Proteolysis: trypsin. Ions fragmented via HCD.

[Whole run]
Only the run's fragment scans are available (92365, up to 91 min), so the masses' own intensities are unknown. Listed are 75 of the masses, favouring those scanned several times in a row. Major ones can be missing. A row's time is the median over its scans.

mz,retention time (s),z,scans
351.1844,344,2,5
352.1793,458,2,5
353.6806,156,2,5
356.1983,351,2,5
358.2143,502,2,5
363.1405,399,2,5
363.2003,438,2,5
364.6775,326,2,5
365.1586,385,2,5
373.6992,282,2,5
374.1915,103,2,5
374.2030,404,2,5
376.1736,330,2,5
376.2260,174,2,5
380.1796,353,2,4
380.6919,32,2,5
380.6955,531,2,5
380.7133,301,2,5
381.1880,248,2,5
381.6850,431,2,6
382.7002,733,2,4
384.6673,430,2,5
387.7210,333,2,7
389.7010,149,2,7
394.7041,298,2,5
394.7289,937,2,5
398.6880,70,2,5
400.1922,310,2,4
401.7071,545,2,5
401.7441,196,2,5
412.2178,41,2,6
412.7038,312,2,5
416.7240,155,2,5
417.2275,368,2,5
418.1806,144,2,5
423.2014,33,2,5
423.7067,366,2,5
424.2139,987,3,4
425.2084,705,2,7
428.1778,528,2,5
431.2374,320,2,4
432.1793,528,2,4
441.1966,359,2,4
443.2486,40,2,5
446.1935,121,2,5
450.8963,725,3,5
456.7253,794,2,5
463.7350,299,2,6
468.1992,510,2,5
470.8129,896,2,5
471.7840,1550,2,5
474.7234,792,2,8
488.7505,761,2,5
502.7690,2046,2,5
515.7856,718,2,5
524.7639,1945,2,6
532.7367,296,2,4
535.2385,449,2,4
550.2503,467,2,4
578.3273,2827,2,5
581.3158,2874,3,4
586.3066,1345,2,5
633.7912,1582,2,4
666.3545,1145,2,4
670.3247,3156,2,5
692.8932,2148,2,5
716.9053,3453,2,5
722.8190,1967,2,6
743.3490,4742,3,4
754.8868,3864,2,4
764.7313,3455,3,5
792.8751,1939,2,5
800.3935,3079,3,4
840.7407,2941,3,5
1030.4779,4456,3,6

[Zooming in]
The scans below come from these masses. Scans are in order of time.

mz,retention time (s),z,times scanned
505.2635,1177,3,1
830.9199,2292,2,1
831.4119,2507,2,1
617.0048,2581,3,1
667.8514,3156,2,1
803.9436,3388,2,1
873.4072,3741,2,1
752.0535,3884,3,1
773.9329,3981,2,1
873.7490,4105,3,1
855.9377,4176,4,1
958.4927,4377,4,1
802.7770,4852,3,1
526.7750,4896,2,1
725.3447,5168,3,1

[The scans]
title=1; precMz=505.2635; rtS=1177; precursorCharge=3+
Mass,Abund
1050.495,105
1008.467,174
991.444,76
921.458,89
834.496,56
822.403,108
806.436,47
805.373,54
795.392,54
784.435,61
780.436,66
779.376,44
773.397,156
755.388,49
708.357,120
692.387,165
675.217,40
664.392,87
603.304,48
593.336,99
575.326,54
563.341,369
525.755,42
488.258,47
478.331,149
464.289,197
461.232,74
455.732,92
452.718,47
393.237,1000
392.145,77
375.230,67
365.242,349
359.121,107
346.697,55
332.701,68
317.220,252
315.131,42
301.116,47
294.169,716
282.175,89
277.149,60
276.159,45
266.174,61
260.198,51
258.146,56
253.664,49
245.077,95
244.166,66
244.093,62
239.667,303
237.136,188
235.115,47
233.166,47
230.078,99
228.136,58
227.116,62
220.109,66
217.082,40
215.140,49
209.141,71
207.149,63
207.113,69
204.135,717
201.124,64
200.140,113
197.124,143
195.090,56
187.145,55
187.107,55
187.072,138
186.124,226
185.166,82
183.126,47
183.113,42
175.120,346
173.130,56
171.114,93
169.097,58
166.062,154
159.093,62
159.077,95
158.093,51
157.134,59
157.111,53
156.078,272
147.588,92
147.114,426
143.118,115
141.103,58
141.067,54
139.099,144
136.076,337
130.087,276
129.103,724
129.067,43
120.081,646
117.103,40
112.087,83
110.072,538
Peak assignments:
y(1): 147.114
y(2): 204.135
y(3): 317.220
y(4): 464.289
y(5): 593.336
y(6): 708.357
y(7): 822.403
y(9): 1008.467
b(2): 294.169
b(2)(2+): 147.588
b(3): 393.237
b(3)(2+): 197.124
b(4)(2+): 253.664
b(5): 563.341
b(5)(2+): 282.175
b(6): 692.387
b(6)(2+): 346.697
b(7): 806.436
b(8): 921.458
b(8)(2+): 461.232
b(9): 1050.495
b(9)(2+): 525.755
y(1)-H2O: 129.103
y(1)-NH3: 130.087
y(2)-H2O: 186.124
y(2)-NH3: 187.107
y(5)-H2O: 575.326
y(7)-NH3: 805.373
y(9)-NH3: 991.444
b(2)-H2O: 276.159
b(3)-H2O: 375.230
b(8)-NH3(2+): 452.718
a(2): 266.174
a(3): 365.242
a(6): 664.392
int(IG-CO): 143.118
int(GE-CO): 159.077
int(IG): 171.114
int(GE): 187.072
int(HV-CO): 209.141
int(DE-CO): 217.082
int(ND): 230.078
int(HV): 237.136
int(EN): 244.093
int(DE): 245.077
int(GEN): 301.116
int(END): 359.121
int(DEF): 392.145
imm. H: 110.072
imm. R-NH3: 112.087
imm. F: 120.081
Sequence: RHVIGENDEFIGK
How sure: confident, 99%

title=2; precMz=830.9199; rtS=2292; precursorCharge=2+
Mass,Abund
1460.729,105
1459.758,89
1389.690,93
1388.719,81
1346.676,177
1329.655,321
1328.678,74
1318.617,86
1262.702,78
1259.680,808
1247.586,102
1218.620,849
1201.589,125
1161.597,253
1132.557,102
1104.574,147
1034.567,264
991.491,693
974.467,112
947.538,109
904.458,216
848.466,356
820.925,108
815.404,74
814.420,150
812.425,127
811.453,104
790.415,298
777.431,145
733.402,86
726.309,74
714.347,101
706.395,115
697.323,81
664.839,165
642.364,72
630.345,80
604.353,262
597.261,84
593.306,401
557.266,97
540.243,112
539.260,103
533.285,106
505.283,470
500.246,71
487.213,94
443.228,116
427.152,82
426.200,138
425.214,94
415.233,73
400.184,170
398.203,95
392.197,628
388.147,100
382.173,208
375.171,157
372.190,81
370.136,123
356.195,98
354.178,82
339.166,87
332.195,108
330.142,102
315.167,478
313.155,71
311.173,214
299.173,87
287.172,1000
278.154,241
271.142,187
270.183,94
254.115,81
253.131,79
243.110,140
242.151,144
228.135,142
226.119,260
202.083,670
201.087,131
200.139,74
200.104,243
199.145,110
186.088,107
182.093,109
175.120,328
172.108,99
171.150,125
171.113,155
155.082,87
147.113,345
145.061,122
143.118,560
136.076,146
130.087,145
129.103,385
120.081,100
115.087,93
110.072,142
Peak assignments:
y(1): 147.113
y(2): 278.154
y(3): 392.197
y(4): 505.283
y(5): 604.353
y(7): 790.415
y(8): 904.458
y(9): 991.491
y(10): 1104.574
y(11): 1161.597
y(12): 1218.620
y(13): 1346.676
y(14): 1459.758
b(2): 145.061
b(3): 202.083
b(4): 315.167
b(5): 443.228
b(6): 500.246
b(7): 557.266
y(1)-H2O: 129.103
y(1)-NH3: 130.087
y(3)-NH3: 375.171
y(9)-NH3: 974.467
y(12)-NH3: 1201.589
y(13)-H2O: 1328.678
y(13)-NH3: 1329.655
y(13)-H2O(2+): 664.839
b(5)-H2O: 425.214
b(5)-NH3: 426.200
b(7)-H2O: 539.260
b(7)-NH3: 540.243
a(4): 287.172
a(5): 415.233
int(GI-CO): 143.118
int(GI): 171.113
int(QG): 186.088
int(IN-CO): 200.139
int(IN): 228.135
int(IQ): 242.151
int(QGG): 243.110
int(GIQ): 299.173
int(GGIQ): 356.195
int(GISN): 372.190
int(SNGE): 388.147
int(NGEV): 400.184
Sequence: SGGIQGGISNGEVINMK
How sure: confident, 99%
Further peaks fit a co-eluting peptide: VVAAADGAEELTVEER (2+, m/z 829.92): y(1) 175.120, b(2) 199.145, b(3) 270.183, y(10) 1132.557, y(11) 1247.586, y(12) 1318.617

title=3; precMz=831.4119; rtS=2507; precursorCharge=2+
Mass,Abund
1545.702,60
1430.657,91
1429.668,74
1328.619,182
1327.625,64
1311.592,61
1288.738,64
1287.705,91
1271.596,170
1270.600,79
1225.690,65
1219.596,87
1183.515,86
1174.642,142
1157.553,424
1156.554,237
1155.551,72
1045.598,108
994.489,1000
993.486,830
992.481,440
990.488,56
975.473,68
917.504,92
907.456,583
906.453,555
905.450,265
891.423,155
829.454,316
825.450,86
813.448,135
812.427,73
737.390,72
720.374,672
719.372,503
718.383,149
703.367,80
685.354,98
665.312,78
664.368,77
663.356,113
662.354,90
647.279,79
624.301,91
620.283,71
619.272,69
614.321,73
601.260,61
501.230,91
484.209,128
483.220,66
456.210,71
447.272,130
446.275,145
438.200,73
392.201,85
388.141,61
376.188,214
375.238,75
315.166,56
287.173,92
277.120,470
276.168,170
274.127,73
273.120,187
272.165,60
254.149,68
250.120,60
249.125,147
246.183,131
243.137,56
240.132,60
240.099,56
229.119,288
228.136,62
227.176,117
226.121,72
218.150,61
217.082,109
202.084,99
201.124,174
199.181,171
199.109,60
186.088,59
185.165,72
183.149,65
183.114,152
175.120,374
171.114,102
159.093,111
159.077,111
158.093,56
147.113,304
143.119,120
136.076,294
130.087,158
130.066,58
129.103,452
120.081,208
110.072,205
Compared with scan 2, the neutral mass is about 0.98 Da heavier. Recurring here: scan 2's b(3), b(4), y(1) and y(3). Moved by the same mass: scan 2's y(8) to 905.450, y(9) to 992.481, y(12) to 1219.596.
Peak assignments:
y(1): 147.113
y(3): 392.201
y(8): 905.450
y(9): 992.481
y(12): 1219.596
b(3): 202.084
b(4): 315.166
b(13): 1157.553
y(1)-H2O: 129.103
y(1)-NH3: 130.087
b(6)-NH3: 483.220
a(4): 287.173
Sequence: SGGIQGGISN(+0.98)GEVINMK
How sure: leaning, 65%
Competing matches: other, doubtful, 35%

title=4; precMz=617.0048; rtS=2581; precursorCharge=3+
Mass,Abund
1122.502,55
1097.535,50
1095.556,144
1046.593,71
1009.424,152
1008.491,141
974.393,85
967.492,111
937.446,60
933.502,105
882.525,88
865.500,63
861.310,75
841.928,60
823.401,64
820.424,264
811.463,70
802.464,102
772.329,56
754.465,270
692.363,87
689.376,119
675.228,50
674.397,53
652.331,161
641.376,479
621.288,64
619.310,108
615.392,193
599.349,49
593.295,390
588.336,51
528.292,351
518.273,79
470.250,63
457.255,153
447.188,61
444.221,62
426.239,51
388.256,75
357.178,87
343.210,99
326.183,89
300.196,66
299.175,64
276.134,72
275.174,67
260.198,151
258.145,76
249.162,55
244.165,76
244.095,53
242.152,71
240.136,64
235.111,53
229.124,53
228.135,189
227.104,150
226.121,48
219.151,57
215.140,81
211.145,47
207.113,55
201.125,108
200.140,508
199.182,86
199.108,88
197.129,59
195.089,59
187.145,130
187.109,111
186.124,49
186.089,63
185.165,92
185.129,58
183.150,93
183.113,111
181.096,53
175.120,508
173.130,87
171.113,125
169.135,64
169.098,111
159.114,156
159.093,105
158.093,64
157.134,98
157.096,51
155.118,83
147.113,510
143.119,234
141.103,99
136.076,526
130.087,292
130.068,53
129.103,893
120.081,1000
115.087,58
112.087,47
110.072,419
Peak assignments:
y(1): 175.120
y(3): 343.210
y(4): 457.255
y(5): 528.292
y(6): 641.376
y(7): 754.465
y(8): 882.525
y(11)(2+): 599.349
b(2): 200.140
b(4): 426.239
b(6): 652.331
b(8): 820.424
b(9): 967.492
b(10): 1095.556
y(1)-NH3: 158.093
y(3)-NH3: 326.183
y(8)-NH3: 865.500
b(2)-NH3: 183.113
int(LAN): 299.175
int(PEPEPA): 621.288
imm. R-NH3: 112.087
imm. F: 120.081
Sequence: KAPEPEPAFQILANPAR
How sure: confident, 99%

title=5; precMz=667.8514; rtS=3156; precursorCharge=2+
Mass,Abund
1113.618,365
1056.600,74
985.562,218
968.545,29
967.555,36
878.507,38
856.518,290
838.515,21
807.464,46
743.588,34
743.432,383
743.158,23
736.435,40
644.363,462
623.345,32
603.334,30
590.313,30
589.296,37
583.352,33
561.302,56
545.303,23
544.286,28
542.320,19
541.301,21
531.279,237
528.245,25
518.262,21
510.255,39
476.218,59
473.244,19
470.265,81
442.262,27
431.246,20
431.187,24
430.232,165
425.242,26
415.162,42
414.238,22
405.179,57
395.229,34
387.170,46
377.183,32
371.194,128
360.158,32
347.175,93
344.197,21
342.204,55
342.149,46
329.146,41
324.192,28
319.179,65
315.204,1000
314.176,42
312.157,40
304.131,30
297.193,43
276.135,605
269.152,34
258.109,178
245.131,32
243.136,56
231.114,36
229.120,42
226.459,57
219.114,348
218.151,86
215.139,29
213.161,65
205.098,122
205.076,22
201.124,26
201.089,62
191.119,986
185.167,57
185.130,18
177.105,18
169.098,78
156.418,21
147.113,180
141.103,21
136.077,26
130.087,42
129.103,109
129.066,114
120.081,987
Peak assignments:
y(1): 147.113
y(3): 395.229
y(4): 510.255
y(5): 623.345
y(6): 736.435
y(7): 807.464
y(8): 878.507
b(2): 229.120
b(5): 528.245
y(1)-H2O: 129.103
y(1)-NH3: 130.087
y(8)-NH3(2+): 431.246
a(2): 201.124
imm. F: 120.081
Sequence: LDNNAALLDFTK
How sure: confident, 99%
Further peaks fit a co-eluting peptide: AFGAELVLTDPAK (2+, m/z 666.36): y(2) 218.151, b(2) 219.114, b(3) 276.135, y(3) 315.204, b(4) 347.175, y(4) 430.232, b(5) 476.218, y(5) 531.279, y(6) 644.363, y(7) 743.432, y(8) 856.518, y(9) 985.562, y(10) 1056.600, y(11) 1113.618

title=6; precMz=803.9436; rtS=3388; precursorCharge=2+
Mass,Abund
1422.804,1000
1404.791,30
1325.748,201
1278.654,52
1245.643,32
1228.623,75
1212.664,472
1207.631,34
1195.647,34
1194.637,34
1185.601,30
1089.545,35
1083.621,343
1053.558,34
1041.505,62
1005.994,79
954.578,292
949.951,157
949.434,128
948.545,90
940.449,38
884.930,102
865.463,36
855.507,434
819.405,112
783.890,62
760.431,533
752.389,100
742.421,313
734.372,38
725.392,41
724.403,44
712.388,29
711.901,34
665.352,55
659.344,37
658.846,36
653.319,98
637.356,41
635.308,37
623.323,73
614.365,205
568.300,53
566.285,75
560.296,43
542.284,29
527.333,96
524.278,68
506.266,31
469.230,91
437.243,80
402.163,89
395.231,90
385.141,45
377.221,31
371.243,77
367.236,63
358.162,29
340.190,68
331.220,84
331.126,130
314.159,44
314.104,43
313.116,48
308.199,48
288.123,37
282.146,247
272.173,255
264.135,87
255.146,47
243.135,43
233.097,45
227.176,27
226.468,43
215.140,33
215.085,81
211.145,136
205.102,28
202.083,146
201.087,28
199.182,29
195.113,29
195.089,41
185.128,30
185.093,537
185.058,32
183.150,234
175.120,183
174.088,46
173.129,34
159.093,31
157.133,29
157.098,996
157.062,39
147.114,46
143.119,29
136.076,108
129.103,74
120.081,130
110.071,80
Peak assignments: none
Sequence: no peptide assigned

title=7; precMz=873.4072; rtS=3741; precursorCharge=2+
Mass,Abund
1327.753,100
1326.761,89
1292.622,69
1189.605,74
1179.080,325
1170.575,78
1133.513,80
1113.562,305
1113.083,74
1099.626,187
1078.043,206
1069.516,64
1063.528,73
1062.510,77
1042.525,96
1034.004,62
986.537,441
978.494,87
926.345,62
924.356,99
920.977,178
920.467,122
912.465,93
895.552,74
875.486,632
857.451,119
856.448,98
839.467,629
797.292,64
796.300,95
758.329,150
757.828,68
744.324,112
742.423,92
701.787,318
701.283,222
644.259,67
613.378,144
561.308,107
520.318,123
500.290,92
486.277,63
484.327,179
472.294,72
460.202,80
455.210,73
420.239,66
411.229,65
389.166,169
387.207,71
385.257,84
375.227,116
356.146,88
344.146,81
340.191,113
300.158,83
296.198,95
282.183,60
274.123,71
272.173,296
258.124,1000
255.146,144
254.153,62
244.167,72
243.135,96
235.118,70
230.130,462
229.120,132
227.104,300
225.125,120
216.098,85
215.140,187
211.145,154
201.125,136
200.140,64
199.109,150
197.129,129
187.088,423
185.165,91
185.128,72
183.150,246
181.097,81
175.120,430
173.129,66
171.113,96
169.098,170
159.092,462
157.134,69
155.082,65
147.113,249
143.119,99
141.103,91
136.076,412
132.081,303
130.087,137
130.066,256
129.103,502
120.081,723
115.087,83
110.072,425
Peak assignments: none
Sequence: not identified

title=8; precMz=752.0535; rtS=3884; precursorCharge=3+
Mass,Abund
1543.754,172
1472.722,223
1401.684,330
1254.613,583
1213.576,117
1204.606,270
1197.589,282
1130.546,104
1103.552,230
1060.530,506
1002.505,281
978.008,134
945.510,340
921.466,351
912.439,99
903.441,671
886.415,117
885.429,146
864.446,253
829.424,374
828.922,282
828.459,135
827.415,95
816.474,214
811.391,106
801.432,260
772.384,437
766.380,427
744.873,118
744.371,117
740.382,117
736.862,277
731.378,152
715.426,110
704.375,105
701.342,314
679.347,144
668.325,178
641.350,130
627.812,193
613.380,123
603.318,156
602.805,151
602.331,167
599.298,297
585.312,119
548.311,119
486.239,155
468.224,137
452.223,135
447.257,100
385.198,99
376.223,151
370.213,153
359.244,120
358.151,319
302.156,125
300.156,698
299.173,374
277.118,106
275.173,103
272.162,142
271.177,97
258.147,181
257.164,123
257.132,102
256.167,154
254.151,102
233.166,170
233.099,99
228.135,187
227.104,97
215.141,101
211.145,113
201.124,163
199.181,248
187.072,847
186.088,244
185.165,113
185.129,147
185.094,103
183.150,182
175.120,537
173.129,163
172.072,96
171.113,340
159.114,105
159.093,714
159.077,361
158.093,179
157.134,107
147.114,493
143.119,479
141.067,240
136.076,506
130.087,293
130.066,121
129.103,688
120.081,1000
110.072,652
Peak assignments:
y(1): 175.120
y(3): 359.244
y(5): 602.331
y(8): 945.510
y(9): 1060.530
y(10): 1197.589
y(10)(2+): 599.298
y(11): 1254.613
y(11)(2+): 627.812
y(12): 1401.684
y(12)(2+): 701.342
y(13): 1472.722
y(13)(2+): 736.862
y(14): 1543.754
y(14)(2+): 772.384
y(15)(2+): 828.922
y(16)(2+): 864.446
y(17)(2+): 921.466
y(18)(2+): 978.008
b(2): 187.072
b(3): 300.156
y(1)-NH3: 158.093
y(2)-NH3: 271.177
a(2): 159.077
a(3): 272.162
int(AL-CO): 157.134
int(AL): 185.129
int(NA): 186.088
int(TI): 215.141
int(LN): 228.135
int(ALA): 256.167
int(LNA): 299.173
int(NALA): 370.213
imm. H: 110.072
imm. F: 120.081
y(15)(2+) 13C: 829.424
Sequence: GELLNALAAFGHDETINEAIR
How sure: confident, 99%

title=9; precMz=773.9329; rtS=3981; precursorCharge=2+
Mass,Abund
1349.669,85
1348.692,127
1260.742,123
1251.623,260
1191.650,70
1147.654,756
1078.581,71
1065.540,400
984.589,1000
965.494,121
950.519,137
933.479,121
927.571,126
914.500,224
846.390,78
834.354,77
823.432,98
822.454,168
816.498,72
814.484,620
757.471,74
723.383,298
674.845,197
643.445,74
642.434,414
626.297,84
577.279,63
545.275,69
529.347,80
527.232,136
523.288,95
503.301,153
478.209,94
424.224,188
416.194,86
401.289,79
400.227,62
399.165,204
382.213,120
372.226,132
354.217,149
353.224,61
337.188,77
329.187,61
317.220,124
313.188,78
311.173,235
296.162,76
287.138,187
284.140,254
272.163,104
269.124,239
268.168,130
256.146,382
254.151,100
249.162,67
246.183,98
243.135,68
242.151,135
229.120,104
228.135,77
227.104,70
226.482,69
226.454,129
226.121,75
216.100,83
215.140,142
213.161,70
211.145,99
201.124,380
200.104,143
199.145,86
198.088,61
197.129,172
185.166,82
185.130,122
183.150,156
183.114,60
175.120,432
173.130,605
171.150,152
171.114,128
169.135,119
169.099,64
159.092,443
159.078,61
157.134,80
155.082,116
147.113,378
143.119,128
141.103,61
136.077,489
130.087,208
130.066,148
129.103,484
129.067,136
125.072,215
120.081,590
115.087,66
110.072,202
Peak assignments:
y(1): 175.120
y(3): 401.289
y(4): 529.347
y(5): 642.434
y(7): 814.484
y(8): 927.571
y(9): 984.589
y(10): 1147.654
y(11): 1260.742
b(2): 129.067
b(3): 200.104
b(4): 287.138
b(5): 400.227
b(4)-H2O: 269.124
b(5)-H2O: 382.213
b(6)-H2O: 545.275
a(5): 372.226
int(GAS-H2O): 198.088
int(GAS): 216.100
int(GIG): 228.135
int(ASL-H2O): 254.151
int(ASL): 272.163
int(GASL): 329.187
imm. Y: 136.077
Sequence: AGASLYGIGDLQLLR
How sure: confident, 99%

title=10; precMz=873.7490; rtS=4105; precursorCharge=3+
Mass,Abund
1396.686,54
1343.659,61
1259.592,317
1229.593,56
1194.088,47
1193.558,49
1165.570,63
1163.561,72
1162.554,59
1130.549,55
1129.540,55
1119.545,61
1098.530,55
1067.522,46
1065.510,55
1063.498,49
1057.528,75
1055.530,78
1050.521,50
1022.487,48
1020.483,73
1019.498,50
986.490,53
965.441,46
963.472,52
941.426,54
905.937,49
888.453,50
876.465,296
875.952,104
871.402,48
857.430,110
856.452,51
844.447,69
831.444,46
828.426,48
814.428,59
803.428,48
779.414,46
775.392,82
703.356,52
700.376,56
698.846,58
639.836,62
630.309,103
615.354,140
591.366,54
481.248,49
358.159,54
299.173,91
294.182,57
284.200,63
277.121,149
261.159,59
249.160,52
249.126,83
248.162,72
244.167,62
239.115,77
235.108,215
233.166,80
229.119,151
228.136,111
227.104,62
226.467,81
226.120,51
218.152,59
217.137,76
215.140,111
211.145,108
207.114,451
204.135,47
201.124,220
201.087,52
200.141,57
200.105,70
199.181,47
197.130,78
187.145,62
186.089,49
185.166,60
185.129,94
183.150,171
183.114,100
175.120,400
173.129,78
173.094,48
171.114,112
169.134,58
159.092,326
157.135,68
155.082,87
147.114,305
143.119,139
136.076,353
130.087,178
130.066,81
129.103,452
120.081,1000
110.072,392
Peak assignments:
y(1): 147.114
y(2): 248.162
y(10): 1162.554
y(11): 1259.592
y(11)(2+): 630.309
y(16)(2+): 905.937
y(18)(2+): 1019.498
y(20)(2+): 1119.545
b(2): 235.108
y(1)-H2O: 129.103
y(1)-NH3: 130.087
a(2): 207.114
int(ANL): 299.173
imm. H: 110.072
imm. F: 120.081
imm. Y: 136.076
y(10) 13C: 1163.561
Sequence: SFFEANLALTEHPPSFSFYDATK
How sure: fairly confident, 85%
Competing matches: other, doubtful, 15%

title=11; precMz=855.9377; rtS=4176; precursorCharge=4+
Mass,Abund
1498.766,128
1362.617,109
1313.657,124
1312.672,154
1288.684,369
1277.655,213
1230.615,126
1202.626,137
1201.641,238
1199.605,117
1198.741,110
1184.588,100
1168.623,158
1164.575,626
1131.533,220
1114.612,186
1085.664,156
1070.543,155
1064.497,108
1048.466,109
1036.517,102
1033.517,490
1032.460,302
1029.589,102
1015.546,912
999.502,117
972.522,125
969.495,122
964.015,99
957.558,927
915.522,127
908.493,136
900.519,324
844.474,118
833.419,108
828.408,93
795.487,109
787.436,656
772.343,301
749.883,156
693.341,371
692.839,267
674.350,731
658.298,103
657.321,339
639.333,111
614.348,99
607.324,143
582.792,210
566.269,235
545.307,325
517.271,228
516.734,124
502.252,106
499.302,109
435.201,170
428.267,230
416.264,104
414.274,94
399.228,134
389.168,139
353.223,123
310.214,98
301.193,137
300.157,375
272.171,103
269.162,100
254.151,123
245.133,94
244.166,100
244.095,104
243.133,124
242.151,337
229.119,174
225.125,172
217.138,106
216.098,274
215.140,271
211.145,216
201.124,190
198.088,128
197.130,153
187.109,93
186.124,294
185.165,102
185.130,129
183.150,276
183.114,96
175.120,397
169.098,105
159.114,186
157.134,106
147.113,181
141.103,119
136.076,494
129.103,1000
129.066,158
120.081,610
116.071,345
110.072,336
Peak assignments:
y(1): 175.120
y(2): 272.171
y(3)(2+): 186.124
y(4): 428.267
y(5): 499.302
y(9): 957.558
y(10): 1085.664
y(11): 1198.741
y(16)(2+): 908.493
y(17)(2+): 972.522
b(2): 129.066
b(3): 216.098
b(13): 1362.617
y(17)-NH3(2+): 964.015
b(3)-H2O: 198.088
int(LAG): 242.151
int(GVP): 254.151
imm. H: 110.072
imm. F: 120.081
imm. Y: 136.076
Sequence: GASVGYYHGNINEIQEDLMELKPTFLAGVPR isolated at M+2
How sure: fairly confident, 90%

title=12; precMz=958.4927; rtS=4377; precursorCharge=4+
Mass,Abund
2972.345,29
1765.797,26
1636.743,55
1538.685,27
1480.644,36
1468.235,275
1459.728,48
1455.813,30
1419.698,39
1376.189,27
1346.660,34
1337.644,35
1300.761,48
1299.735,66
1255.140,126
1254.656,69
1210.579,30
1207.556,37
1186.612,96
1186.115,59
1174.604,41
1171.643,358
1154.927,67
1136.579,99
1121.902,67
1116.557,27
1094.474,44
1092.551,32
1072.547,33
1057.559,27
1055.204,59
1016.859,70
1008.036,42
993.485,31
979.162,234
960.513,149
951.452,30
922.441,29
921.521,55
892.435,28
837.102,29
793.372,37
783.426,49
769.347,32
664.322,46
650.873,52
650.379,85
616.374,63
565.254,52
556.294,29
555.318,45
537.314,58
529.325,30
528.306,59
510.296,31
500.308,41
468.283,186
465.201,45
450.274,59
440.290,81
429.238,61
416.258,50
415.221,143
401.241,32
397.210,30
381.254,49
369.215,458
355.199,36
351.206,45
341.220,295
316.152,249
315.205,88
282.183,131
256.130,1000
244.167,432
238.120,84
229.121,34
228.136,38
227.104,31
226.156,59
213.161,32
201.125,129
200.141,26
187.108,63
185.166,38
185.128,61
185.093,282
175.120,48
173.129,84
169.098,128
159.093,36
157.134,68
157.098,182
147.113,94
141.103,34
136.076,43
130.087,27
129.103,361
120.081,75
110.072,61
Peak assignments:
y(1): 147.113
y(2): 244.167
y(3): 315.205
y(4): 416.258
y(6): 616.374
y(11): 1171.643
y(12): 1299.735
y(12)(2+): 650.379
y(14): 1455.813
y(18)(2+): 921.521
y(22)(2+): 1136.579
y(23)(2+): 1186.115
y(24)(2+): 1254.656
y(26)(2+): 1376.189
y(27)(2+): 1419.698
y(28)(2+): 1468.235
y(28)(3+): 979.162
y(29)(3+): 1016.859
y(30)(3+): 1055.204
y(32)(3+): 1121.902
y(33)(3+): 1154.927
b(2): 185.093
b(3): 256.130
b(4): 369.215
b(5): 468.283
b(6): 555.318
b(8): 783.426
b(31)(3+): 1072.547
y(1)-H2O: 129.103
y(1)-NH3: 130.087
y(2)-H2O: 226.156
y(10)-NH3: 1057.559
y(28)-NH3(2+): 1459.728
b(3)-H2O: 238.120
b(4)-H2O: 351.206
b(5)-H2O: 450.274
b(6)-H2O: 537.314
a(2): 157.098
a(3): 228.136
a(4): 341.220
a(5): 440.290
int(PA-CO): 141.103
int(AI-CO): 157.134
int(PA): 169.098
int(SI-CO): 173.129
int(AI): 185.128
int(IV-CO): 185.166
int(VS): 187.108
int(SI): 201.125
int(IV): 213.161
int(ID): 229.121
int(PAI): 282.183
int(SID): 316.152
int(IPSG): 355.199
int(PAIV): 381.254
int(VSLT): 401.241
int(VSID): 415.221
int(SIDI): 429.238
int(PSGWH): 565.254
int(PSGWHV): 664.322
imm. H: 110.072
imm. W: 159.093
y(23)(2+) 13C: 1186.612
Sequence: SPAIVSIDIPSGWHVEEGDLSGEGVKPDMLVSLTAPK
How sure: confident, 99%

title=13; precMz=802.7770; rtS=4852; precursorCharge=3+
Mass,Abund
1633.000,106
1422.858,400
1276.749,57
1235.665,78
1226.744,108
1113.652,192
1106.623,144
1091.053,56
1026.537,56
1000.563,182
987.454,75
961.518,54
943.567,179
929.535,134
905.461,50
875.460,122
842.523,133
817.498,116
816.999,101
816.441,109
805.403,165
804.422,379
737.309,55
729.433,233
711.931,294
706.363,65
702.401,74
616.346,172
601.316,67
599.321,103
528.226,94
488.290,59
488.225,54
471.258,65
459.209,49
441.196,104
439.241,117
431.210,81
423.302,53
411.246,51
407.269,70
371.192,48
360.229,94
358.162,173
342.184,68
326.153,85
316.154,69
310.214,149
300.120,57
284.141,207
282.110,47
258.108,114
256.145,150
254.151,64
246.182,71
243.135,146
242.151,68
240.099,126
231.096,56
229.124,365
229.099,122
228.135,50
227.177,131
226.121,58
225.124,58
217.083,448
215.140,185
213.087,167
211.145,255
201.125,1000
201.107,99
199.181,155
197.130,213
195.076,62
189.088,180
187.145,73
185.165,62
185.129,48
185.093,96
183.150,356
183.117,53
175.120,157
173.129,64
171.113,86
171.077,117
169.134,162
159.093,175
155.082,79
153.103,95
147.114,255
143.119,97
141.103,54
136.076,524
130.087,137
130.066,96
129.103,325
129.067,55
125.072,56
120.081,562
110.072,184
Peak assignments:
y(1): 147.114
y(2): 246.182
y(3)(2+): 197.130
y(6): 702.401
y(7): 816.441
y(9): 1000.563
y(10): 1113.652
y(11): 1226.744
y(13): 1422.858
y(13)(2+): 711.931
y(15): 1633.000
y(15)(2+): 816.999
b(3): 358.162
b(4): 459.209
y(1)-H2O: 129.103
y(1)-NH3: 130.087
b(4)-H2O: 441.196
a(2): 201.125
int(LPV): 310.214
int(PMP): 326.153
int(MPL): 342.184
int(PLPV): 407.269
int(LPVI): 423.302
int(PMPL): 439.241
imm. H: 110.072
imm. F: 120.081
y(15)(2+) 13C: 817.498
Sequence: DIETSPMPLPVILAINHATFVK
How sure: confident, 99%

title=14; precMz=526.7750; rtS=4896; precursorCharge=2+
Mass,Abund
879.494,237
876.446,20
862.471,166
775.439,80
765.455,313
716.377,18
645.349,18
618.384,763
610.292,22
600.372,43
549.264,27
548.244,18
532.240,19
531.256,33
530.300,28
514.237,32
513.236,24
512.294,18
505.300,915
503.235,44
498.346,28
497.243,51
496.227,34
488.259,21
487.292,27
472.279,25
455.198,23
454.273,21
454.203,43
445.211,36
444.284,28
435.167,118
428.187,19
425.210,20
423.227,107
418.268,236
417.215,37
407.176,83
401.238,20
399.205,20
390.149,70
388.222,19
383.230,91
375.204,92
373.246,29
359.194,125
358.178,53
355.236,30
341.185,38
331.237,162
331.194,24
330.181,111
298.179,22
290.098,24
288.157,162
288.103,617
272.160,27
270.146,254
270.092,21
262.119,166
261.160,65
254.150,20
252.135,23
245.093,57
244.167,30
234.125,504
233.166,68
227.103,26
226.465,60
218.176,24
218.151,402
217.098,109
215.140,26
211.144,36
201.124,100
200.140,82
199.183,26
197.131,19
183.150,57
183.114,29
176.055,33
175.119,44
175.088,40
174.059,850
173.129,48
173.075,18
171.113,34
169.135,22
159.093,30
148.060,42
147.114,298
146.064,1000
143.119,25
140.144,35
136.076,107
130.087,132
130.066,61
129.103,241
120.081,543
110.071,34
Peak assignments:
y(1): 147.114
y(2): 218.151
y(3): 331.237
y(4): 418.268
y(5): 505.300
y(6): 618.384
y(7): 765.455
y(7)(2+): 383.230
y(8): 879.494
b(1): 174.059
b(2): 288.103
b(3): 435.167
y(1)-H2O: 129.103
y(1)-NH3: 130.087
y(2)-H2O: 200.140
y(2)-NH3: 201.124
y(4)-NH3: 401.238
y(5)-H2O: 487.292
y(6)-H2O: 600.372
y(8)-NH3: 862.471
b(2)-H2O: 270.092
a(1): 146.064
a(3): 407.176
int(FL-CO): 233.166
int(NF-CO): 234.125
int(SLA-H2O): 254.150
int(FL): 261.160
int(NF): 262.119
int(LSS-H2O): 270.146
int(SLA): 272.160
int(LSS): 288.157
int(SSLA): 359.194
int(NFL): 375.204
imm. F: 120.081
Sequence: (+42.01)-MNFLSSLAK
How sure: confident, 99%

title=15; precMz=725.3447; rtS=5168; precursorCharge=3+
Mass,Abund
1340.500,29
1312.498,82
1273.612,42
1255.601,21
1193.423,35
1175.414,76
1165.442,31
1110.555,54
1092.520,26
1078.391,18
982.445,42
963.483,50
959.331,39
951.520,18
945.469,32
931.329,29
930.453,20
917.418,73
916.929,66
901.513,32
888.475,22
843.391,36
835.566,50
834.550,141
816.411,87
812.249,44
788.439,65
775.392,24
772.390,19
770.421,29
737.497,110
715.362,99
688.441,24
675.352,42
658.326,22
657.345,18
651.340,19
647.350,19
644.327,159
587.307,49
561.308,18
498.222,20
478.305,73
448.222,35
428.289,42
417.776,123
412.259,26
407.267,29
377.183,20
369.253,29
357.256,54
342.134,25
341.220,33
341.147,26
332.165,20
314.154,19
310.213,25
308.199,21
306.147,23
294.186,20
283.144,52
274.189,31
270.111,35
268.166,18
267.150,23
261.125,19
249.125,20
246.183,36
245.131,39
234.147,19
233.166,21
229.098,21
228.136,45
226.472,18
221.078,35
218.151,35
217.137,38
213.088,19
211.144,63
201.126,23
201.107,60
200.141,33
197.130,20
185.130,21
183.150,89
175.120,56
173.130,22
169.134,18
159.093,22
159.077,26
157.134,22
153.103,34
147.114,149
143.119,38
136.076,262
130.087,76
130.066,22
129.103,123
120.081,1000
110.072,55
Peak assignments:
y(1): 147.114
y(3): 357.256
y(4): 428.289
y(7): 737.497
y(7)(2+): 369.253
y(8): 834.550
y(8)(2+): 417.776
b(7): 812.249
b(8): 959.331
b(10): 1193.423
b(11): 1340.500
y(1)-H2O: 129.103
y(1)-NH3: 130.087
b(10)-H2O: 1175.414
a(8): 931.329
a(11): 1312.498
int(VAP): 268.166
int(PPI): 308.199
int(PIV): 310.213
int(SFP-H2O): 314.154
int(SFP): 332.165
int(PPIV): 407.267
int(PPIVA): 478.305
imm. F: 120.081
Sequence: DGDEQMNFFSFPPIVAPIK with a sodium ion in place of a proton (+21.982 Da) (unlocalised)
How sure: doubtful, 20%
Competing matches: DGDEQMNFFSFPPLVAPIK plus a sodium ion in place of a proton (+21.982 Da), site not determined, doubtful, 20%; other, tentative, 60%
Mass alone cannot separate the I and L versions.

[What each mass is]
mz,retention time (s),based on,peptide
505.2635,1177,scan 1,RHVIGENDEFIGK
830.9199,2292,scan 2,SGGIQGGISNGEVINMK
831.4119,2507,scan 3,SGGIQGGISN(+0.98)GEVINMK (uncertain)
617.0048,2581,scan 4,KAPEPEPAFQILANPAR
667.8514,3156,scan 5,LDNNAALLDFTK
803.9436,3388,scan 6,no label
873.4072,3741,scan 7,no label
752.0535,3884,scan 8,GELLNALAAFGHDETINEAIR
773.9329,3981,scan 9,AGASLYGIGDLQLLR
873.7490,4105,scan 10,SFFEANLALTEHPPSFSFYDATK
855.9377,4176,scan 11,GASVGYYHGNINEIQEDLMELKPTFLAGVPR isolated at M+2
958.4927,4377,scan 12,SPAIVSIDIPSGWHVEEGDLSGEGVKPDMLVSLTAPK
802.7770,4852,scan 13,DIETSPMPLPVILAINHATFVK
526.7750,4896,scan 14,(+42.01)-MNFLSSLAK
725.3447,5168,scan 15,DGDEQMNFFSFPPIVAPIK with a sodium ion in place of a proton (+21.982 Da); the site is not settled (only a guess)